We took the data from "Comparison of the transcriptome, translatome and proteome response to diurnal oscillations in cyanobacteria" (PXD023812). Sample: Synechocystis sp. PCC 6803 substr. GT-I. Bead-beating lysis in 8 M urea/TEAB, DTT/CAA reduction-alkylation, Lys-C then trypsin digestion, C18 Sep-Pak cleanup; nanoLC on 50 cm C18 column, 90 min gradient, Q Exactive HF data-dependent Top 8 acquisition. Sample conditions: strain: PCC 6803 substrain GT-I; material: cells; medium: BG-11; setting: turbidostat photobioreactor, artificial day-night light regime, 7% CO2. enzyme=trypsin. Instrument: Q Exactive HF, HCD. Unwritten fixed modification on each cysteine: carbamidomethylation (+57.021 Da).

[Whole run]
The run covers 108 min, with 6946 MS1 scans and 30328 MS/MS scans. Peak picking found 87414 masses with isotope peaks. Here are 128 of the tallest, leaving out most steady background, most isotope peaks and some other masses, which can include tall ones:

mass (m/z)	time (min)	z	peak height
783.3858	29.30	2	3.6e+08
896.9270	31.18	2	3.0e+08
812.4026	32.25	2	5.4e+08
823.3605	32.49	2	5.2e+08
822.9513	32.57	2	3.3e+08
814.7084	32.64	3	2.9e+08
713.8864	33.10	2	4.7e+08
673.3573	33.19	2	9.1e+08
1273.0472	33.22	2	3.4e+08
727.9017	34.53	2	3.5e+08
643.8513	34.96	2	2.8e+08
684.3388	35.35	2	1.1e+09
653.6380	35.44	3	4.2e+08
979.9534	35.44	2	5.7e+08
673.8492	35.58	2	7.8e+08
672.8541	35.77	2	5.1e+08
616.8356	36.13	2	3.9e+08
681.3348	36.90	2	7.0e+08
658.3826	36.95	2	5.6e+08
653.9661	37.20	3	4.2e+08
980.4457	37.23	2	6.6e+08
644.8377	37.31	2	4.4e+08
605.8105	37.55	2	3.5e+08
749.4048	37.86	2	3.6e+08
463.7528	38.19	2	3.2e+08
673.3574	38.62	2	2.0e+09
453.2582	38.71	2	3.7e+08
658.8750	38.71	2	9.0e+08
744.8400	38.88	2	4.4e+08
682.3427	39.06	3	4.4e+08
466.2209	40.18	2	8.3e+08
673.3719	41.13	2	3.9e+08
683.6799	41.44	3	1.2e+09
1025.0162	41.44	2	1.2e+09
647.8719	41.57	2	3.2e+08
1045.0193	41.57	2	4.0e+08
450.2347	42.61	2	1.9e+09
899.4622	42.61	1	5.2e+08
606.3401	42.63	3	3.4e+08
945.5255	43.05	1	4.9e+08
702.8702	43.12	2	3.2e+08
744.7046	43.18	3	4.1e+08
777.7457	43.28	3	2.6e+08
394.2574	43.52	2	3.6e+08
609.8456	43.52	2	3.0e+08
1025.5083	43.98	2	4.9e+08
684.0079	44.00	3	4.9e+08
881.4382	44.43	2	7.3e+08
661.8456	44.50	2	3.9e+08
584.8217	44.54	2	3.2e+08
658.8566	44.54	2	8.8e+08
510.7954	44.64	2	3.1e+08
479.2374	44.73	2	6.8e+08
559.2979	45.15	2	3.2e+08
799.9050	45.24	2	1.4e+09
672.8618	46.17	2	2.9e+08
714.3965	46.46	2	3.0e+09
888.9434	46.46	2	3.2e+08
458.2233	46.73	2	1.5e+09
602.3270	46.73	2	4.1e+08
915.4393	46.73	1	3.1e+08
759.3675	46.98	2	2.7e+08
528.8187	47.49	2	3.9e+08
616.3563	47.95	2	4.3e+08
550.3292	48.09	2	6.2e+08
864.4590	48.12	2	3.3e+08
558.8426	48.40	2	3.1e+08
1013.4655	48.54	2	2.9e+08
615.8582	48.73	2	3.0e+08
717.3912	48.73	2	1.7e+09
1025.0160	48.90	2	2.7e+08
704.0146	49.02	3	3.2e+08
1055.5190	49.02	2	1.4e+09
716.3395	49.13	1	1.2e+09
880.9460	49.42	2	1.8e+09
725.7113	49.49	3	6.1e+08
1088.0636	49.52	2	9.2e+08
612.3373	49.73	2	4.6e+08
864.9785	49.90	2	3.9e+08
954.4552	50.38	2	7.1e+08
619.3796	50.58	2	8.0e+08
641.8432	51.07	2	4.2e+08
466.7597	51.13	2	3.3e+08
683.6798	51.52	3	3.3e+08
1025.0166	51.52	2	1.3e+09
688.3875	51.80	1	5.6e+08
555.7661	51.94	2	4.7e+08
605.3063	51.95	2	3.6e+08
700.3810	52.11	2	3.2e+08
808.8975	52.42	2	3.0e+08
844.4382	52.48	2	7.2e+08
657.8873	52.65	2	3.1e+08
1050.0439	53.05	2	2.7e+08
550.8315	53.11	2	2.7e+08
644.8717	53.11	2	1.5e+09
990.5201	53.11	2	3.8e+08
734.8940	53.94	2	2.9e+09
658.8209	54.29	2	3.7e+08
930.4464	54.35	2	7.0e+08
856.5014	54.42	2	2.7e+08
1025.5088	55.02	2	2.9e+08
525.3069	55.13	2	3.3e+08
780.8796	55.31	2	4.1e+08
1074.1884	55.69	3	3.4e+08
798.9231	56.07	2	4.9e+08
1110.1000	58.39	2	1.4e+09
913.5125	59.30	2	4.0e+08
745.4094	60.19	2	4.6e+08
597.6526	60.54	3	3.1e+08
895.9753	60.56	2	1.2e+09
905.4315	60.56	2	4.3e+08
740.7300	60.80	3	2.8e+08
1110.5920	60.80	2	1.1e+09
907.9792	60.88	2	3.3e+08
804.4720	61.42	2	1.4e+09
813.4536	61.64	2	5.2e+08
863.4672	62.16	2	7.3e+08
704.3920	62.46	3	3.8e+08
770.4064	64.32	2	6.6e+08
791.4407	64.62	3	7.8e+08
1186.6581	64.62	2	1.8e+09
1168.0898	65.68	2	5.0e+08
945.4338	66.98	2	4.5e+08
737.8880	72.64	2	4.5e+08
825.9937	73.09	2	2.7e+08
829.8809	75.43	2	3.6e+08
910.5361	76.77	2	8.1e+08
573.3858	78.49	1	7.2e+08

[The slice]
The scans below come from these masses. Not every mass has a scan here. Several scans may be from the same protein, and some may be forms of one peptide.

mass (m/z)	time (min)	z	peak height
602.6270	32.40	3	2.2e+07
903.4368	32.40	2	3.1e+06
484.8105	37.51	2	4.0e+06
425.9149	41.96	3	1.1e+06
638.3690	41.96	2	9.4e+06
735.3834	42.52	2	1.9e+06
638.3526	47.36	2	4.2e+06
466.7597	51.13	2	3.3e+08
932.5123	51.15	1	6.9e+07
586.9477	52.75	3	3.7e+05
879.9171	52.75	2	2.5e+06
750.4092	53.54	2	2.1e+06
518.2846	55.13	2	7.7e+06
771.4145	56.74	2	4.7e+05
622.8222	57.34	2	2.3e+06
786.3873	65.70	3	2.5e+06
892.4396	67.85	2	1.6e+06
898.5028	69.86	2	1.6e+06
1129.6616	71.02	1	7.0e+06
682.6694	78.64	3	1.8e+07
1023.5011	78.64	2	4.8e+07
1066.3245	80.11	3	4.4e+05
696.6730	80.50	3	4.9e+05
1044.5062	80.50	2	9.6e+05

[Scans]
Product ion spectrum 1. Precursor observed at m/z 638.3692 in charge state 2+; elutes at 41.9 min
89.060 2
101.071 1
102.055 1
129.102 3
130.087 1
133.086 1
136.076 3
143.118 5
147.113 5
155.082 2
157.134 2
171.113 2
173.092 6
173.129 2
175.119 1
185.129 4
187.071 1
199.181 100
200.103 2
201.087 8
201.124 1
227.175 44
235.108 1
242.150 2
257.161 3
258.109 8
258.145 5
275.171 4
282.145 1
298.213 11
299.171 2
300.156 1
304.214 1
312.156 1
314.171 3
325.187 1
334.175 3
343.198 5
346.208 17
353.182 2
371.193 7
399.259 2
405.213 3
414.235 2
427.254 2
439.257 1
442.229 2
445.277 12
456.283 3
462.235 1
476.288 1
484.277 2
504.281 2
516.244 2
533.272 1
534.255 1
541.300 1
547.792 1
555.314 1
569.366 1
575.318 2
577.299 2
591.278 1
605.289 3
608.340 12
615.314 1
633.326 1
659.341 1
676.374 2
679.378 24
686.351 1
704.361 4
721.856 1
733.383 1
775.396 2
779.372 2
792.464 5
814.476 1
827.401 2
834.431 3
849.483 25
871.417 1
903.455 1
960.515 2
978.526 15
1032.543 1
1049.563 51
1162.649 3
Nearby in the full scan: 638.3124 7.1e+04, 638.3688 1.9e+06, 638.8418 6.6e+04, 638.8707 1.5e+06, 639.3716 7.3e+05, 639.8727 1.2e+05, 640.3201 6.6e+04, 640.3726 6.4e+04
Best candidate: LIAEGIAYVAQK (99%)
Source protein: Slr1852 protein (slr1852, P73603)
Peak assignments:
- 101.071: imm(Q)
- 102.055: imm(E)
- 129.102: y1-H2O
- 130.087: y1-NH3
- 136.076: imm(Y)
- 143.118: int. GI-CO
- 147.113: y1
- 157.134: int. IA-CO
- 171.113: int. GI
- 173.092: int. AE-CO
- 185.129: int. IA
- 187.071: int. EG
- 199.181: a2
- 200.103: int. AQ
- 201.087: int. AE
- 227.175: b2
- 235.108: int. AY
- 242.150: int. GIA
- 257.161: y2-H2O
- 258.109: int. AEG
- 258.145: y2-NH3
- 275.171: y2
- 282.145: int. EGI-H2O
- 298.213: b3
- 299.171: int. VAQ
- 300.156: int. EGI
- 314.171: int. IAE
- 334.175: int. AYV
- 346.208: y3
- 371.193: int. IAEG
- 399.259: a4
- 405.213: int. GIAY
- 427.254: b4
- 445.277: y4
- 456.283: a5
- 462.235: int. YVAQ
- 484.277: b5
- 608.340: y5
- 679.378: y6
- 792.464: y7
- 849.483: y8
- 960.515: y9-H2O
- 978.526: y9
- 1032.543: y10-NH3
- 1049.563: y10
- 1162.649: y11

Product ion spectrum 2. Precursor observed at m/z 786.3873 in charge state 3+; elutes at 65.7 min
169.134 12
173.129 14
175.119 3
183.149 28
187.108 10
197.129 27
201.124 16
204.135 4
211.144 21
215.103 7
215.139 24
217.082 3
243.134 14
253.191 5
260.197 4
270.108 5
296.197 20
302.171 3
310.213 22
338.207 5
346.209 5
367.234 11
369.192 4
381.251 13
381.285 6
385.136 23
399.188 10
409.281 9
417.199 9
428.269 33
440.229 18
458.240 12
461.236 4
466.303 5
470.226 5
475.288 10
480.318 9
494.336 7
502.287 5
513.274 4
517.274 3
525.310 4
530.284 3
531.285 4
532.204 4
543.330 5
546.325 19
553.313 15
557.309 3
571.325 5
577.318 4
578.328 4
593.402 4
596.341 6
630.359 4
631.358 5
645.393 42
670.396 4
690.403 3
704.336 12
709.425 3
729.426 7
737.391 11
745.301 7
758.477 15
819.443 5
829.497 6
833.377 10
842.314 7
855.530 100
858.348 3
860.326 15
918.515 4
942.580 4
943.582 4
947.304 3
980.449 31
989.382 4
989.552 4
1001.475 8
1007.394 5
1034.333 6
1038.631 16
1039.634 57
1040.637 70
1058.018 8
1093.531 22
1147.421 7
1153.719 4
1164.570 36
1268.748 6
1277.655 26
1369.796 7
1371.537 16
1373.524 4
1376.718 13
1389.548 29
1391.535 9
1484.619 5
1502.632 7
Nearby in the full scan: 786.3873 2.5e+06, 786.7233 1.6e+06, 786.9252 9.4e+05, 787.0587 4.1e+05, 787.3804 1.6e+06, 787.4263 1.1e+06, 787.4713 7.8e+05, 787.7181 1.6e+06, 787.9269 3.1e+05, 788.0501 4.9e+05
Best candidate: ELLSDYDFPGDDIPIVAGSALK and a sodium ion in place of a proton (+21.982 Da), position not fixed by the fragments (90%)
Source protein: Elongation factor Tu (tuf, P74227)
Peak assignments:
- 201.124: y4-NH3²⁺
- 215.139: a2
- 243.134: b2
- 260.197: y2
- 270.108: int. PGD
- 310.213: int. PIV
- 338.207: b3-H2O
- 381.251: int. PIVA
- 428.269: y9²⁺
- 461.236: int. D[Cation:Na]IPI
- 475.288: y5
- 546.325: y6
- 553.313: y11²⁺
- 645.393: y7
- 758.477: y8
- 855.530: y9
- 1001.475: y19²⁺
- 1058.018: y20²⁺
- 1371.537: b12-H2O
- 1389.548: b12
- 1484.619: b13-H2O
- 1502.632: b13

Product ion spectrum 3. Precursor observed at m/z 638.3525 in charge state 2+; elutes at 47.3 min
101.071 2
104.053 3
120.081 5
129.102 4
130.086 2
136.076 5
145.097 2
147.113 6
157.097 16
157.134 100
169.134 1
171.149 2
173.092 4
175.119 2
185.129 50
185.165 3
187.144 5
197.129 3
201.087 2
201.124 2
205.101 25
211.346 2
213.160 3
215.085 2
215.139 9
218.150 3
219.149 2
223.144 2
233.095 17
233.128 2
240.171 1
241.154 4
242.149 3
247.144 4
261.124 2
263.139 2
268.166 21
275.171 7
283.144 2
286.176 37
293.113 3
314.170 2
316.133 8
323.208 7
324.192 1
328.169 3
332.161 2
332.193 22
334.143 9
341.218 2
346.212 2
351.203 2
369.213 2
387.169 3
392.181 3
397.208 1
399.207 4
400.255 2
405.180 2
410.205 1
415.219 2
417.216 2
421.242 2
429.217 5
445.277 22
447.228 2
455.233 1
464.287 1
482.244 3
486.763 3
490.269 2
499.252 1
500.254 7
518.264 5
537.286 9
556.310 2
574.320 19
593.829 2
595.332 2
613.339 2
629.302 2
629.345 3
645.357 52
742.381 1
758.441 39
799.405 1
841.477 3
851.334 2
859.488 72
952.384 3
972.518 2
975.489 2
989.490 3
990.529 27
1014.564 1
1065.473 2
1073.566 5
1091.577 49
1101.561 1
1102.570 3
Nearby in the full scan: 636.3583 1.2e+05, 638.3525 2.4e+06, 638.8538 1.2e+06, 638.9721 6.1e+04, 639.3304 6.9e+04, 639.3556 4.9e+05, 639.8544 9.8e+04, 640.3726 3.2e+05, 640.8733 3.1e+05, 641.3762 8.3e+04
Best candidate: AITMTLAELGGAK (99%)
Source protein: Elongation factor Tu (tuf, P74227)
Peak assignments:
- 104.053: imm(M)
- 129.102: y1-H2O
- 130.086: y1-NH3
- 147.113: y1
- 157.134: a2
- 173.092: int. AE-CO
- 185.129: b2
- 187.144: int. IT-CO
- 197.129: int. IT-H2O
- 201.087: int. AE
- 201.124: y2-NH3
- 205.101: int. TM-CO
- 215.085: int. TM-H2O
- 215.139: int. IT
- 218.150: y2
- 233.095: int. TM
- 268.166: b3-H2O
- 275.171: y3
- 286.176: b3
- 314.170: int. LAE
- 316.133: int. TMT-H2O
- 332.193: y4
- 334.143: int. TMT
- 399.207: b4-H2O
- 415.219: int. TLAE
- 417.216: b4
- 421.242: y9-H2O²⁺
- 445.277: y5
- 447.228: int. ITMT
- 486.763: y10-H2O²⁺
- 490.269: a5
- 500.254: b5-H2O
- 518.264: b5
- 537.286: y11-H2O²⁺
- 556.310: y6-H2O
- 574.320: y6
- 593.829: y12-H2O²⁺
- 613.339: b6-H2O
- 629.345: precursor-H2O²⁺
- 645.357: y7
- 758.441: y8
- 841.477: y9-H2O
- 859.488: y9
- 972.518: y10-H2O
- 990.529: y10
- 1073.566: y11-H2O
- 1091.577: y11

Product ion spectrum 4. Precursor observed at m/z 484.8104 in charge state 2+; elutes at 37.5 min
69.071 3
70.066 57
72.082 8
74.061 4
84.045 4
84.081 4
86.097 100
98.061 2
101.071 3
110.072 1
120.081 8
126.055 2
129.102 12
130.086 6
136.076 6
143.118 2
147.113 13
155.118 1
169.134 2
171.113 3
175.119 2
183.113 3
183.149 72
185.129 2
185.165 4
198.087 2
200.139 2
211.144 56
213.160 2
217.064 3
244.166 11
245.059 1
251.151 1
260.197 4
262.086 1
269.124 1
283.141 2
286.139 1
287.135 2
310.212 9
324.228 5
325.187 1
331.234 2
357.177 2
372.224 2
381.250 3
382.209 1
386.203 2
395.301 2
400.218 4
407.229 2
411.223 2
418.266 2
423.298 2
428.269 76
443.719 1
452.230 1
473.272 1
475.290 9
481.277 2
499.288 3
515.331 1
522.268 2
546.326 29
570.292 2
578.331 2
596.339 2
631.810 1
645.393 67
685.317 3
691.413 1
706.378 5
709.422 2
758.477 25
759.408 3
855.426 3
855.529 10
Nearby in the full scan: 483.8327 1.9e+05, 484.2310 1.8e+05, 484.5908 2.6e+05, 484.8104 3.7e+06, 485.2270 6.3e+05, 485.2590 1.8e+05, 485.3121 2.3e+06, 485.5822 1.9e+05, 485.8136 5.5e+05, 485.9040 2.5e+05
Against scan 2, this peptide measures about 1388.53 Da lighter. The peaks in common include scan 2's y2, y5, y6, y7, y8, y9 and y9²⁺.
Best candidate: IPIVAGSALK (99%)
Source protein: Elongation factor Tu (tuf, P74227)
Peak assignments:
- 70.066: imm(P)
- 72.082: imm(V)
- 84.081: imm(K-NH3)
- 86.097: imm(L/I)
- 129.102: y1-H2O
- 130.086: y1-NH3
- 143.118: int. VA-CO
- 147.113: y1
- 171.113: int. VA
- 183.149: a2
- 185.129: int. AL
- 185.165: int. IV-CO
- 211.144: b2
- 213.160: int. IV
- 260.197: y2
- 287.135: int. AGSA
- 310.212: int. PIV
- 324.228: b3
- 331.234: y3
- 381.250: int. PIVA
- 395.301: a4
- 418.266: y4
- 423.298: b4
- 428.269: y9²⁺
- 475.290: y5
- 546.326: y6
- 645.393: y7
- 691.413: b8-H2O
- 709.422: b8
- 758.477: y8
- 855.529: y9

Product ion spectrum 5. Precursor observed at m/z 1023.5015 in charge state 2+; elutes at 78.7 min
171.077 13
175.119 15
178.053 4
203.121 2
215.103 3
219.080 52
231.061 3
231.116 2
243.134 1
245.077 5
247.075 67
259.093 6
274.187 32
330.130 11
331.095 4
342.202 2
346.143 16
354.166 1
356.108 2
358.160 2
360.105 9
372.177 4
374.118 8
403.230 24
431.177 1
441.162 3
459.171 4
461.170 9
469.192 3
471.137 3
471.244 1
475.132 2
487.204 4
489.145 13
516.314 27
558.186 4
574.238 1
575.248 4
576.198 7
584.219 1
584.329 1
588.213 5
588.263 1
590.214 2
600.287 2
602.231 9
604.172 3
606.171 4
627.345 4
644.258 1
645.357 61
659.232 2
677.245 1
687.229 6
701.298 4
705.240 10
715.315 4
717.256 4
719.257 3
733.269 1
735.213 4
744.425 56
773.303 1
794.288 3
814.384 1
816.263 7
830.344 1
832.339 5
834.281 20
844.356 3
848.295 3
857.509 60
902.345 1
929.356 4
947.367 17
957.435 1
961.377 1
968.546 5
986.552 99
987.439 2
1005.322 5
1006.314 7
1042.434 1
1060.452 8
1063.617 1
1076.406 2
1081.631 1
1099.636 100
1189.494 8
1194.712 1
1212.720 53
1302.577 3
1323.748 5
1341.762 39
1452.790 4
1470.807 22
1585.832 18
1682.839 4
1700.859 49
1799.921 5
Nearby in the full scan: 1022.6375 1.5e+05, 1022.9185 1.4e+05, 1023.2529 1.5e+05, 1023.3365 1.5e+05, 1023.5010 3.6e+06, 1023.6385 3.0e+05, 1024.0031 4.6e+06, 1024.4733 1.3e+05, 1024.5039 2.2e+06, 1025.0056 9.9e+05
Best candidate: DMVDDEELLELVELEVR (99%)
Source protein: Elongation factor Tu (tuf, P74227)
Peak assignments:
- 175.119: y1
- 203.121: int. MV-CO
- 215.103: int. VD
- 219.080: a2
- 231.061: int. DD
- 231.116: int. MV
- 243.134: int. EL
- 245.077: int. DE
- 247.075: b2
- 259.093: int. EE
- 274.187: y2
- 330.130: int. VDD
- 342.202: int. ELV
- 346.143: b3
- 354.166: int. EEL-H2O
- 356.108: int. DEE-H2O
- 360.105: int. DDE
- 372.177: int. EEL
- 374.118: int. DEE
- 403.230: y3
- 459.171: int. VDDE
- 461.170: b4
- 471.244: int. ELVE
- 487.204: int. DEEL
- 489.145: int. DDEE
- 516.314: y4
- 558.186: b5-H2O
- 576.198: b5
- 627.345: y5-H2O
- 645.357: y5
- 677.245: a6
- 687.229: b6-H2O
- 705.240: b6
- 744.425: y6
- 834.281: b7
- 857.509: y7
- 929.356: b8-H2O
- 947.367: b8
- 968.546: y8-H2O
- 986.552: y8
- 1042.434: b9-H2O
- 1060.452: b9
- 1081.631: y9-H2O
- 1099.636: y9
- 1189.494: b10
- 1194.712: y10-H2O
- 1212.720: y10
- 1302.577: b11
- 1323.748: y11-H2O
- 1341.762: y11
- 1452.790: y12-H2O
- 1470.807: y12
- 1585.832: y13
- 1682.839: y14-H2O
- 1700.859: y14
- 1799.921: y15

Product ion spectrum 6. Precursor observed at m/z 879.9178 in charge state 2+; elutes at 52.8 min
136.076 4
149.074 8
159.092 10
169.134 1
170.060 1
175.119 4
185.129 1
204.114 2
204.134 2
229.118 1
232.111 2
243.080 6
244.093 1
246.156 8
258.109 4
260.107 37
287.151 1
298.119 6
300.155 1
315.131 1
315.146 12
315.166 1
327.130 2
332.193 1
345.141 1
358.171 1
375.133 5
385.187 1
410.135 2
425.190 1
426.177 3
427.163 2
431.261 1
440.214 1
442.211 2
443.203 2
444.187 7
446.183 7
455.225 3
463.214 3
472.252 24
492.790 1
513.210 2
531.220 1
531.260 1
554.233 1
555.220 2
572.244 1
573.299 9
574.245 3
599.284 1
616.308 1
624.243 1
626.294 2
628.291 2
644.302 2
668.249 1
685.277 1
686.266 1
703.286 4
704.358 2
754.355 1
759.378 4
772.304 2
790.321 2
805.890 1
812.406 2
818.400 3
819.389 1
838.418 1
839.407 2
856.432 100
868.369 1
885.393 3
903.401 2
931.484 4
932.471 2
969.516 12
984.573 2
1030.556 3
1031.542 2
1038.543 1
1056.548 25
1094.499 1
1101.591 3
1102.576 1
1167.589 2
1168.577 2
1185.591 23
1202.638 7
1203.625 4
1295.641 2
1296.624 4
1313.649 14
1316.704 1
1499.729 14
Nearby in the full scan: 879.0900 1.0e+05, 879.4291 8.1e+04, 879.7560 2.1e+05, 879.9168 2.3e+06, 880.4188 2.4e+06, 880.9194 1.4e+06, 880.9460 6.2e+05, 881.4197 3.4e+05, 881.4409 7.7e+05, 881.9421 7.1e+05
Best candidate: MQWQESLPWTPEAR (99%)
Source protein: Ssr3304 protein (ssr3304, P74504)
Peak assignments:
- 159.092: imm(W)
- 175.119: y1
- 232.111: a2
- 243.080: b2-NH3
- 246.156: y2
- 258.109: int. QE
- 260.107: b2
- 287.151: int. QW-CO
- 315.146: int. QW
- 327.130: int. QES-H2O
- 345.141: int. QES
- 358.171: y3-NH3
- 385.187: int. PWT
- 426.177: int. WQE-H2O
- 443.203: int. QWQ
- 444.187: int. WQE
- 446.183: b3
- 455.225: y4-NH3
- 472.252: y4
- 531.220: int. WQES
- 572.244: int. QWQE
- 573.299: y5
- 574.245: b4
- 685.277: b5-H2O
- 686.266: b5-NH3
- 703.286: b5
- 759.378: y6
- 772.304: b6-H2O
- 790.321: b6
- 805.890: y13-NH3²⁺
- 838.418: y7-H2O
- 839.407: y7-NH3
- 856.432: y7
- 885.393: b7-H2O
- 903.401: b7
- 969.516: y8
- 1038.543: y9-H2O
- 1056.548: y9
- 1167.589: y10-H2O
- 1185.591: y10
- 1295.641: y11-H2O
- 1296.624: y11-NH3
- 1313.649: y11
- 1499.729: y12

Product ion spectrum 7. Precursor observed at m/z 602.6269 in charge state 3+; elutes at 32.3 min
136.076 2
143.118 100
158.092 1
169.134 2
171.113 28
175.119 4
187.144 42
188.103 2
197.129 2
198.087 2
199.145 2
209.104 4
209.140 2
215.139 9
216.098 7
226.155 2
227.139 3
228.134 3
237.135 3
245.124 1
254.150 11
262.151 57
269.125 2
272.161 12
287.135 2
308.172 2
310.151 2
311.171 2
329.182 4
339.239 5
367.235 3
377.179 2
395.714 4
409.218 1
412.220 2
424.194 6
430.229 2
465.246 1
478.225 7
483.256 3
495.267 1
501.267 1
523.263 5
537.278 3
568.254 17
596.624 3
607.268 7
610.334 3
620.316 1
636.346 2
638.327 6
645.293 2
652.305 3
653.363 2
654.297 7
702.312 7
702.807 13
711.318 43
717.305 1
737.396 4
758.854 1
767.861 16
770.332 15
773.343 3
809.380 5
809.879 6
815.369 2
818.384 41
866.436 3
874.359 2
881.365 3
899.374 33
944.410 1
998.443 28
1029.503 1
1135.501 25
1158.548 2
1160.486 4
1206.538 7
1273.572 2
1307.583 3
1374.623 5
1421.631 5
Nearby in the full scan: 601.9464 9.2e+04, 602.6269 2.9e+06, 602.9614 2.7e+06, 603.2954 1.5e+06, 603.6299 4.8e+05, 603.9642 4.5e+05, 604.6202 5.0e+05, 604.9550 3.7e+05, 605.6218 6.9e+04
Best candidate: GITINTAHVEYETDSR (99%)
Source protein: Elongation factor Tu (tuf, P74227)
Peak assignments:
- 136.076: imm(Y)
- 143.118: a2
- 158.092: y1-NH3
- 171.113: b2
- 175.119: y1
- 187.144: int. IT-CO
- 188.103: int. NT-CO
- 197.129: int. IT-H2O
- 198.087: int. NT-H2O
- 209.104: int. AH
- 209.140: int. HV-CO
- 215.139: int. IT
- 216.098: int. NT
- 228.134: int. IN
- 237.135: int. HV
- 245.124: y2-NH3
- 254.150: b3-H2O
- 262.151: y2
- 269.125: int. NTA-H2O
- 272.161: b3
- 287.135: int. NTA
- 308.172: int. AHV
- 310.151: int. TAH
- 311.171: int. TIN-H2O
- 329.182: int. TIN
- 367.235: b4-H2O
- 377.179: y3
- 395.714: b8-H2O²⁺
- 409.218: int. TAHV
- 424.194: int. NTAH
- 430.229: int. TINT
- 478.225: y4
- 568.254: y9²⁺
- 596.624: precursor-H2O³⁺
- 607.268: y5
- 645.293: y11-H2O²⁺
- 653.363: b7-H2O
- 654.297: y11²⁺
- 702.312: y12-H2O²⁺
- 702.807: y12-NH3²⁺
- 711.318: y12²⁺
- 758.854: y13-H2O²⁺
- 767.861: y13²⁺
- 770.332: y6
- 809.380: y14-H2O²⁺
- 809.879: y14-H2O²⁺ iso1
- 818.384: y14²⁺
- 881.365: y7-H2O
- 899.374: y7
- 998.443: y8
- 1135.501: y9
- 1206.538: y10
- 1307.583: y11
- 1421.631: y12

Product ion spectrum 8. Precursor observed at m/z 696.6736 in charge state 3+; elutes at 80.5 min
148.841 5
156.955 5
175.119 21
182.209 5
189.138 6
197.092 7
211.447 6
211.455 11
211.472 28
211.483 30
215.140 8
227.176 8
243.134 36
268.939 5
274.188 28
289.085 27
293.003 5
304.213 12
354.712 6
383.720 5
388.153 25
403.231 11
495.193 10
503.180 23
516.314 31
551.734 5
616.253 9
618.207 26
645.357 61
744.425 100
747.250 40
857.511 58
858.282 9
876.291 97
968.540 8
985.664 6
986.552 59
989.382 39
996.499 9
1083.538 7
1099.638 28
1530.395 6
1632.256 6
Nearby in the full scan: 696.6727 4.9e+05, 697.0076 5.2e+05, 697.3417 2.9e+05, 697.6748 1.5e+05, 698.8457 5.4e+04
Relative to scan 5, this peptide measures about 42.01 Da heavier. Shared peaks include that scan's y2, y3, y4, y5, y6, y7, y8 and y9. Moved by the same mass: that scan's b2 to 289.085, b3 to 388.153, b4 to 503.180, b5 to 618.207, b6 to 747.250.
Best candidate: [Delta:H(2)C(2)]-DM[Oxidation]VDDEELLELVELEVR (90%)
Source protein: Elongation factor Tu (tuf, P74227)
Peak assignments:
- 175.119: y1
- 215.140: int. EL-CO
- 227.176: int. LL
- 243.134: int. EL
- 274.188: y2
- 289.085: b2
- 388.153: b3
- 403.231: y3
- 503.180: b4
- 516.314: y4
- 618.207: b5
- 645.357: y5
- 744.425: y6
- 747.250: b6
- 857.511: y7
- 858.282: b7-H2O
- 876.291: b7
- 968.540: y8-H2O
- 986.552: y8
- 989.382: b8
- 1099.638: y9

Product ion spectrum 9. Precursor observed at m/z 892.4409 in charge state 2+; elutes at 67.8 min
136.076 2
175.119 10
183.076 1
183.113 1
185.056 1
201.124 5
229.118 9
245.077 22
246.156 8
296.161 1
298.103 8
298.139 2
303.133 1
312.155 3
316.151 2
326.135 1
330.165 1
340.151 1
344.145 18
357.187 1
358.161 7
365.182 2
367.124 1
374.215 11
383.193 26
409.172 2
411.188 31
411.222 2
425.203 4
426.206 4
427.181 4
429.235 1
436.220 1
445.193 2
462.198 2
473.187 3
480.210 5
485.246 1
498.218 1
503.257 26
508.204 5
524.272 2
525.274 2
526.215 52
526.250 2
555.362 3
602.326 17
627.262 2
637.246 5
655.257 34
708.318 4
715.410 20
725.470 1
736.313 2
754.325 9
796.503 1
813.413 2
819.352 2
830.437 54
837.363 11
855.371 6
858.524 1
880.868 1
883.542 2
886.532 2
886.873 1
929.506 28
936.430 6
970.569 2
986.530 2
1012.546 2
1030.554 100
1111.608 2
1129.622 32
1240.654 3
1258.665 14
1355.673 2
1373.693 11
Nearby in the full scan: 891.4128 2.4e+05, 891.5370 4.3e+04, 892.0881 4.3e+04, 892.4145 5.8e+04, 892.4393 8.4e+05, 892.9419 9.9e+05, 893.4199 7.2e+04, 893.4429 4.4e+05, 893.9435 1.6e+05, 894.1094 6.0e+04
Best candidate: [Gln->pyro-Glu]-QADLDEVTVDLVEQAR (99%)
Source protein: Ssr3304 protein (ssr3304, P74504)
Peak assignments:
- 175.119: y1
- 183.076: b2
- 183.113: int. VT-H2O
- 201.124: int. VT
- 229.118: int. DL
- 245.077: int. DE
- 246.156: y2
- 298.103: b3
- 298.139: int. TVD-H2O
- 312.155: int. EVT-H2O
- 316.151: int. TVD
- 330.165: int. EVT
- 340.151: int. LDE-H2O
- 344.145: int. DLD
- 357.187: y3-NH3
- 358.161: int. LDE
- 374.215: y3
- 383.193: a4
- 411.188: b4
- 429.235: int. EVTV
- 445.193: int. DEVT
- 473.187: int. DLDE
- 485.246: y4-H2O
- 498.218: a5
- 503.257: y4
- 508.204: b5-H2O
- 526.215: b5
- 602.326: y5
- 627.262: a6
- 637.246: b6-H2O
- 655.257: b6
- 715.410: y6
- 736.313: b7-H2O
- 754.325: b7
- 813.413: y7-NH3
- 830.437: y7
- 837.363: b8-H2O
- 855.371: b8
- 929.506: y8
- 936.430: b9-H2O
- 1012.546: y9-H2O
- 1030.554: y9
- 1111.608: y10-H2O
- 1129.622: y10
- 1240.654: y11-H2O
- 1258.665: y11
- 1355.673: y12-H2O
- 1373.693: y12

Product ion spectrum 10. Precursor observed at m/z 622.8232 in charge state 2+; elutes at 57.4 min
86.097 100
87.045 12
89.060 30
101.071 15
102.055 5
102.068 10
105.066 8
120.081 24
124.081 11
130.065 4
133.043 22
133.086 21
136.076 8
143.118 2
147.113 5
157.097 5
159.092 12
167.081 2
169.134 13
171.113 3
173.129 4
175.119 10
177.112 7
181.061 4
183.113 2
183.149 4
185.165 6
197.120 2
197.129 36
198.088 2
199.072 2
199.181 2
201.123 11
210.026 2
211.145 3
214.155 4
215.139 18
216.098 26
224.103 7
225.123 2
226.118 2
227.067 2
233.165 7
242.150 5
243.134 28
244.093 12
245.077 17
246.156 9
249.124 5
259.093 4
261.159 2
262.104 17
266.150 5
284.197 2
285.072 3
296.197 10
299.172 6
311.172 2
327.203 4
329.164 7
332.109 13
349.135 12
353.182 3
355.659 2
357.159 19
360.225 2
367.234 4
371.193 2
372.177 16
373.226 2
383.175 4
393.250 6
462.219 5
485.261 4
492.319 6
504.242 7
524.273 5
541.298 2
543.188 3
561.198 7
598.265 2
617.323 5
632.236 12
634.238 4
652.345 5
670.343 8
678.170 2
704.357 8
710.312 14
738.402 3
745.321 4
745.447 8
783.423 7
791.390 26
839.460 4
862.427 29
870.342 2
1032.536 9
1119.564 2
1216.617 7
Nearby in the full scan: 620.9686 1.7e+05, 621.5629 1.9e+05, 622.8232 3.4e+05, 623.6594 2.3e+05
Best candidate: LEELQGLLSQD (99%)
Source protein: Sll1628 protein (sll1628, P73719)
Peak assignments:
- 86.097: imm(L/I)
- 101.071: imm(Q)
- 102.055: imm(E)
- 215.139: a2
- 225.123: b2-H2O
- 243.134: b2
- 244.093: y2-H2O
- 245.077: y2-NH3
- 262.104: y2
- 284.197: int. GLL
- 299.172: int. LQG
- 332.109: y3-NH3
- 349.135: y3
- 353.182: int. ELQ-H2O
- 371.193: int. ELQ
- 372.177: b3
- 462.219: y4
- 485.261: b4
- 670.343: b6
- 783.423: b7

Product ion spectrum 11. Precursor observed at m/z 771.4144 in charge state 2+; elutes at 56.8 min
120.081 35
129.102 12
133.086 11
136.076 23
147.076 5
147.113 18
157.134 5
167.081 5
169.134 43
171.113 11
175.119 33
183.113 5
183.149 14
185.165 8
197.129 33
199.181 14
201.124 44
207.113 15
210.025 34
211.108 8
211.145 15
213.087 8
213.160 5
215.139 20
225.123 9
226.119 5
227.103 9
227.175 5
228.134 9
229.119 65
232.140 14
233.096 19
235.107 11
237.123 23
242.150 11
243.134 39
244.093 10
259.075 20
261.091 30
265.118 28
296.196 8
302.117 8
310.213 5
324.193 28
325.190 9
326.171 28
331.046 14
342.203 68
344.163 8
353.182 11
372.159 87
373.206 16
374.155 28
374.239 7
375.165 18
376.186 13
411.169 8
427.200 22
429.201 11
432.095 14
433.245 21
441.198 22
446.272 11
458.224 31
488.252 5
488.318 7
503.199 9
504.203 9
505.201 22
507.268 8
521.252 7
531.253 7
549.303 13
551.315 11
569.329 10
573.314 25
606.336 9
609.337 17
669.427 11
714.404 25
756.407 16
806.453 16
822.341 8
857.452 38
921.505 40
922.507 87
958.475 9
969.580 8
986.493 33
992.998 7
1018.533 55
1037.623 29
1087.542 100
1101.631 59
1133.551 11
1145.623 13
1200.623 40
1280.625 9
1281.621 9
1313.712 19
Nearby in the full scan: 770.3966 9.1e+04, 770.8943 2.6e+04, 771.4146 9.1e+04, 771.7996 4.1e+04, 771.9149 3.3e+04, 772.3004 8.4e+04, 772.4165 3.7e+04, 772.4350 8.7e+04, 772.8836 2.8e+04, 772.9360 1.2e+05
Best candidate: EVLLTETFYTIGR (99%)
Source protein: Slr1951 protein (slr1951, P74513)
Peak assignments:
- 120.081: imm(F)
- 136.076: imm(Y)
- 175.119: y1
- 201.124: a2
- 211.108: b2-H2O
- 229.119: b2
- 232.140: y2
- 324.193: b3-H2O
- 342.203: b3
- 446.272: y4
- 609.337: y5
- 756.407: y6
- 857.452: y7
- 986.493: y8
- 1087.542: y9
- 1200.623: y10
- 1313.712: y11

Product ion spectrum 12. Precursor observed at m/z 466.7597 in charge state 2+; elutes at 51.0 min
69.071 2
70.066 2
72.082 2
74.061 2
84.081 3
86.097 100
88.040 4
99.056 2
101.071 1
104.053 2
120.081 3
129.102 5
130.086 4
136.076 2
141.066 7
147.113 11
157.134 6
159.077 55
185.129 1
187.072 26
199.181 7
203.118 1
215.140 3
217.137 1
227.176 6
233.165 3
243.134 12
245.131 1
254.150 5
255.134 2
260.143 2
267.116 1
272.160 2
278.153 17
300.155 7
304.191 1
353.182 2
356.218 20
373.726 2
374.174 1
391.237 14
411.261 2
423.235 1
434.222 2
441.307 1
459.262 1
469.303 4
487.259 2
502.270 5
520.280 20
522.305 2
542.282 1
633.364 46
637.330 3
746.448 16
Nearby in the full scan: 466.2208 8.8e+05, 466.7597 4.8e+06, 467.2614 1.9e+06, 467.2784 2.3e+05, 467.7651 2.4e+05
Best candidate: DAILELMK (99%)
Source protein: Elongation factor Tu (tuf, P74227)
Peak assignments:
- 84.081: imm(K-NH3)
- 86.097: imm(L/I)
- 88.040: a1
- 104.053: imm(M)
- 129.102: y1-H2O
- 130.086: y1-NH3
- 147.113: y1
- 157.134: int. AI-CO
- 159.077: a2
- 185.129: int. AI
- 187.072: b2
- 199.181: int. IL-CO
- 215.140: int. LE-CO
- 217.137: int. LM-CO
- 227.176: int. IL
- 243.134: int. LE
- 245.131: int. LM
- 260.143: y2-H2O
- 272.160: a3
- 278.153: y2
- 300.155: b3
- 356.218: int. ILE
- 373.726: y6²⁺
- 374.174: int. ELM
- 391.237: y3
- 469.303: int. ILEL
- 487.259: int. LELM
- 502.270: y4-H2O
- 520.280: y4
- 542.282: b5
- 633.364: y5
- 746.448: y6

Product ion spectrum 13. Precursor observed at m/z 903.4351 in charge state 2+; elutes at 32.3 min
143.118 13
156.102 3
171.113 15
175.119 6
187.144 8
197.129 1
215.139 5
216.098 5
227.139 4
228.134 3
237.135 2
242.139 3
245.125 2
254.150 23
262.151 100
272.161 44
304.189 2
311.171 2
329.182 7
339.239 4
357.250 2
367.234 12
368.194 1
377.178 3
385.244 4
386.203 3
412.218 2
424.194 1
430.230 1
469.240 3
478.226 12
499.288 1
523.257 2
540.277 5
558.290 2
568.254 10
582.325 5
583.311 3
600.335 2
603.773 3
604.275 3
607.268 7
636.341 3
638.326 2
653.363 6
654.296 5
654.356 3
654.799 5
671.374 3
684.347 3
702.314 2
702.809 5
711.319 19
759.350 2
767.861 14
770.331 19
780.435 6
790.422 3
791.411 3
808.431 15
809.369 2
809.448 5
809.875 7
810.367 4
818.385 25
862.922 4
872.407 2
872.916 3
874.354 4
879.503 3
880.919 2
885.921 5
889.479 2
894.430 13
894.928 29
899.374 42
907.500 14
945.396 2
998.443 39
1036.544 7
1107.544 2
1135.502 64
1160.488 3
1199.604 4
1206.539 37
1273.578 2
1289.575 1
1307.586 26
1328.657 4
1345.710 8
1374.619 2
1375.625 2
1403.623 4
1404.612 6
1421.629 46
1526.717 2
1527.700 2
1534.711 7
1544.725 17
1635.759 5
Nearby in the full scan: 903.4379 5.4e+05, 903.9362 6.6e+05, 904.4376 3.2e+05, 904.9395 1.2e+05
The same neutral mass as scan 7, at another charge and at about the same time. Recurring here: that scan's y9²⁺, y10, y11, y11²⁺, y12, y12²⁺, y13²⁺ and y14²⁺.
Best candidate: GITINTAHVEYETDSR (99%)
Source protein: Elongation factor Tu (tuf, P74227)
Peak assignments:
- 143.118: a2
- 171.113: b2
- 175.119: y1
- 187.144: int. IT-CO
- 197.129: int. IT-H2O
- 215.139: int. IT
- 216.098: int. NT
- 228.134: int. IN
- 237.135: int. HV
- 245.125: y2-NH3
- 254.150: b3-H2O
- 262.151: y2
- 272.161: b3
- 311.171: int. TIN-H2O
- 329.182: int. TIN
- 357.250: a4
- 367.234: b4-H2O
- 377.178: y3
- 385.244: b4
- 424.194: int. NTAH
- 430.230: int. TINT
- 478.226: y4
- 499.288: b5
- 568.254: y9²⁺
- 582.325: b6-H2O
- 583.311: b6-NH3
- 600.335: b6
- 603.773: y10²⁺
- 604.275: y10²⁺ iso1
- 607.268: y5
- 653.363: b7-H2O
- 654.296: y11²⁺
- 654.799: y11²⁺ iso1
- 671.374: b7
- 702.314: y12-H2O²⁺
- 702.809: y12-NH3²⁺
- 711.319: y12²⁺
- 759.350: y13-NH3²⁺
- 767.861: y13²⁺
- 770.331: y6
- 780.435: a8
- 790.422: b8-H2O
- 791.411: b8-NH3
- 808.431: b8
- 809.875: y14-NH3²⁺
- 818.385: y14²⁺
- 879.503: a9
- 894.430: precursor-H2O²⁺
- 894.928: precursor-NH3²⁺
- 899.374: y7
- 907.500: b9
- 998.443: y8
- 1036.544: b10
- 1135.502: y9
- 1199.604: b11
- 1206.539: y10
- 1289.575: y11-H2O
- 1307.586: y11
- 1328.657: b12
- 1403.623: y12-H2O
- 1404.612: y12-NH3
- 1421.629: y12
- 1526.717: b14-H2O
- 1527.700: b14-NH3
- 1534.711: y13
- 1544.725: b14
- 1635.759: y14

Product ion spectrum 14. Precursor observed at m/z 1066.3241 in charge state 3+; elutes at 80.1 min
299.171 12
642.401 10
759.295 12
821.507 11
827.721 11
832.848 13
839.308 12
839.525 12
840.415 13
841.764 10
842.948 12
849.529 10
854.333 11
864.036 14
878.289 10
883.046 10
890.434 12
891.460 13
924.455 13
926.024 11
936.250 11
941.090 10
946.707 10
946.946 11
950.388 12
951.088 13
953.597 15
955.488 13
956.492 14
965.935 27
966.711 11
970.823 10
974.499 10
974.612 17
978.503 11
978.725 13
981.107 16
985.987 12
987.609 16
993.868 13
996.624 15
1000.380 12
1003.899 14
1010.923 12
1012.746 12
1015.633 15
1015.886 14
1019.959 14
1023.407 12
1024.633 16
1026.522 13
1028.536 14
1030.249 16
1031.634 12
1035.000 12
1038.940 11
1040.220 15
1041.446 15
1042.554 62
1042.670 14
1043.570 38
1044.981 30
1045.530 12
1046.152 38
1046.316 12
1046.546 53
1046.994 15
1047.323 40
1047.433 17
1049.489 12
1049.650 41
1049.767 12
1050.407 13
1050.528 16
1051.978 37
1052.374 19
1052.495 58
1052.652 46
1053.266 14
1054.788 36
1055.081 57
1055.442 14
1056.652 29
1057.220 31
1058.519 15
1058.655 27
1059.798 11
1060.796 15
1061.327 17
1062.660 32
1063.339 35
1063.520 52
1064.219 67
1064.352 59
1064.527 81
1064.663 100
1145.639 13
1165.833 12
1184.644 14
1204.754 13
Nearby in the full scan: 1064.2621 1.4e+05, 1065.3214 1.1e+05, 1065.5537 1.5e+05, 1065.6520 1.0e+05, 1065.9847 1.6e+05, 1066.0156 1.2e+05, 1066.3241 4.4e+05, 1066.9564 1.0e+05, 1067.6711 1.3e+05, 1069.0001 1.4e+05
Best candidate: no confident match

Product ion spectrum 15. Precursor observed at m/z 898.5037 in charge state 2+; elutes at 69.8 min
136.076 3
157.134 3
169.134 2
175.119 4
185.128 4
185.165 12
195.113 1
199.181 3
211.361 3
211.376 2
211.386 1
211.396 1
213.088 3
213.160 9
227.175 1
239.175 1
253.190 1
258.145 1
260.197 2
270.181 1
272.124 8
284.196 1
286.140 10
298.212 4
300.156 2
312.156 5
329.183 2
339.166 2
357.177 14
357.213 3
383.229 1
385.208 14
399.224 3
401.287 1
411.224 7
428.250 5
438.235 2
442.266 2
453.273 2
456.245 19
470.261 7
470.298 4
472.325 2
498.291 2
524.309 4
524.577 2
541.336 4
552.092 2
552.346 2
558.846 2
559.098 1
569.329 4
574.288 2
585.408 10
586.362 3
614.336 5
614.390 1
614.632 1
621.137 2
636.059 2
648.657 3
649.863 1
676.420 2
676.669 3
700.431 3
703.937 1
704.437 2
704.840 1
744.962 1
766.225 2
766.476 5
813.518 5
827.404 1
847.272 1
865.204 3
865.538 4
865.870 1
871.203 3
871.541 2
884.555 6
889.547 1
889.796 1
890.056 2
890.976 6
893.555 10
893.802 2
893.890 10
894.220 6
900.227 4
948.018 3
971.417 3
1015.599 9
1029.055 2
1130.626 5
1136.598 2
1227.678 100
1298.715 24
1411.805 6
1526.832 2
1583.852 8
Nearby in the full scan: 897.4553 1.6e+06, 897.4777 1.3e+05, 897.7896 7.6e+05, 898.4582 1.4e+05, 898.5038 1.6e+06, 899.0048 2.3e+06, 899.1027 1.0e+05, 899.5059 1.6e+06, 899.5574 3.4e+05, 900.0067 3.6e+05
Best candidate: IVGDLAPDMALDLALLR (99%)
Source protein: Slr5058 protein (slr5058, Q6ZES2)
Peak assignments:
- 157.134: int. LA-CO
- 175.119: y1
- 185.128: int. LA
- 185.165: a2
- 199.181: int. LL-CO
- 213.088: int. PD
- 213.160: b2
- 227.175: int. LL
- 270.181: b3
- 272.124: int. VGD
- 286.140: int. GDL
- 298.212: int. LAL
- 300.156: int. DLA
- 357.177: int. GDLA
- 357.213: a4
- 385.208: b4
- 401.287: y3
- 470.298: a5
- 472.325: y4
- 498.291: b5
- 541.336: a6
- 569.329: b6
- 585.408: y5
- 614.336: y11²⁺
- 649.863: y12²⁺
- 700.431: y6
- 813.518: y7
- 884.555: y8
- 1015.599: y9
- 1130.626: y10
- 1227.678: y11
- 1298.715: y12
- 1411.805: y13
- 1526.832: y14
- 1583.852: y15

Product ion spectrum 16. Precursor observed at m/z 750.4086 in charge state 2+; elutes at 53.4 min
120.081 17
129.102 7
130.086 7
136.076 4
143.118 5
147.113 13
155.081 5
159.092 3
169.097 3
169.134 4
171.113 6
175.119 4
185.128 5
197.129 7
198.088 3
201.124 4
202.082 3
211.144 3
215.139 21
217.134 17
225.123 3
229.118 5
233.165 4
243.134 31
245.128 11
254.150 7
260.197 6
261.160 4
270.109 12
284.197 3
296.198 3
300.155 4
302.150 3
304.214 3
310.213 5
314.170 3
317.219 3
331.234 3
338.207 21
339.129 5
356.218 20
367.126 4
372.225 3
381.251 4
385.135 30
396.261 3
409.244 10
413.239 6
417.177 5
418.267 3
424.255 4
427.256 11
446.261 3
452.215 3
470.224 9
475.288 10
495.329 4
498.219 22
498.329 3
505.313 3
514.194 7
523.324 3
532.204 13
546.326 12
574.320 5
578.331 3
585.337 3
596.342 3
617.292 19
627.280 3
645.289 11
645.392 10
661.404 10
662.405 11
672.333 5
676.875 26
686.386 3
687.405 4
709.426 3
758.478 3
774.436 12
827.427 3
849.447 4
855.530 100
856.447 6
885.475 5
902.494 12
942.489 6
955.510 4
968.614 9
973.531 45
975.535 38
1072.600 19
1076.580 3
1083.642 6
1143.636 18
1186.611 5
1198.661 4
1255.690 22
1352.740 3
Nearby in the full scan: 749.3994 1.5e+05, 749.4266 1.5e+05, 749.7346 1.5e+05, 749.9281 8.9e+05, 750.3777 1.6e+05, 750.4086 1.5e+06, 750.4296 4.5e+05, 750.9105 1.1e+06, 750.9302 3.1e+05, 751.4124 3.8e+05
Relative to scan 4, the neutral mass is about 531.20 Da heavier. Recurring here: that scan's y2, y3, y4, y5, y6, y7, y8 and y9.
Best candidate: FPGDDIPIVAGSALK (99%)
Source protein: Elongation factor Tu (tuf, P74227)
Peak assignments:
- 120.081: imm(F)
- 129.102: y1-H2O
- 130.086: y1-NH3
- 147.113: y1
- 217.134: a2
- 245.128: b2
- 260.197: y2
- 270.109: int. PGD
- 284.197: int. IVA
- 302.150: b3
- 310.213: int. PIV
- 331.234: y3
- 381.251: int. PIVA
- 385.135: int. PGDD
- 417.177: b4
- 418.267: y4
- 475.288: y5
- 498.219: int. PGDDI
- 514.194: b5-H2O
- 532.204: b5
- 546.326: y6
- 617.292: a6
- 627.280: b6-H2O
- 645.289: b6
- 645.392: y7
- 676.875: y14²⁺
- 758.478: y8
- 855.530: y9
- 968.614: y10
- 1083.642: y11
- 1198.661: y12
- 1255.690: y13
- 1352.740: y14

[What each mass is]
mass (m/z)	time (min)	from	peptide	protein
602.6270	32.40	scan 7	GITINTAHVEYETDSR	tuf
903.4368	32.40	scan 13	GITINTAHVEYETDSR	tuf
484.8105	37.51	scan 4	IPIVAGSALK	tuf
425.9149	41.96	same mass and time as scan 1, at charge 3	LIAEGIAYVAQK	Slr1852 protein (P73603)
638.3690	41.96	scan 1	LIAEGIAYVAQK	Slr1852 protein (P73603)
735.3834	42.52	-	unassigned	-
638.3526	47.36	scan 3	AITMTLAELGGAK	tuf
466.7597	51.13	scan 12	DAILELMK	tuf
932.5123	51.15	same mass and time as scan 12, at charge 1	DAILELMK	tuf
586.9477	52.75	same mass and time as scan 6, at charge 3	MQWQESLPWTPEAR	Ssr3304 protein (P74504)
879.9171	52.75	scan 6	MQWQESLPWTPEAR	Ssr3304 protein (P74504)
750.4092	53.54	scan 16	FPGDDIPIVAGSALK	tuf
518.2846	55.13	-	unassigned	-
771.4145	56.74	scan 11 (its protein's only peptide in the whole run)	EVLLTETFYTIGR	Slr1951 protein (P74513) (rests on one peptide)
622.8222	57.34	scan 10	LEELQGLLSQD	Sll1628 protein (P73719)
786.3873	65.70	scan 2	ELLSDYDFPGDDIPIVAGSALK, carrying a sodium ion in place of a proton (+21.982 Da) at an undetermined site	tuf
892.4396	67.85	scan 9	[Gln->pyro-Glu]-QADLDEVTVDLVEQAR	Ssr3304 protein (P74504)
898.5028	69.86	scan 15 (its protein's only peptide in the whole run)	IVGDLAPDMALDLALLR	Slr5058 protein (Q6ZES2) (rests on one peptide)
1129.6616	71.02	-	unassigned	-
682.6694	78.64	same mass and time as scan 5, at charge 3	DMVDDEELLELVELEVR	tuf
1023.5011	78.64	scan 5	DMVDDEELLELVELEVR	tuf
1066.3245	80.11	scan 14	unassigned	-
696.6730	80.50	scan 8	[Delta:H(2)C(2)]-DM[Oxidation]VDDEELLELVELEVR	tuf
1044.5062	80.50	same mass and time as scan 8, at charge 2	[Delta:H(2)C(2)]-DM[Oxidation]VDDEELLELVELEVR	tuf

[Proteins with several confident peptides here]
- Scans 2, 3, 4, 5, 7, 8, 12, 13 and 16: 7 peptides of Elongation factor Tu (tuf, P74227). These scans cover residues 31-43, 60-75, 139-177 and 187-194 of its 399 residues.
- Scans 6 and 9: 2 peptides of Ssr3304 protein (ssr3304, P74504). These scans cover residues 1-14 and 38-53 of its 58 residues.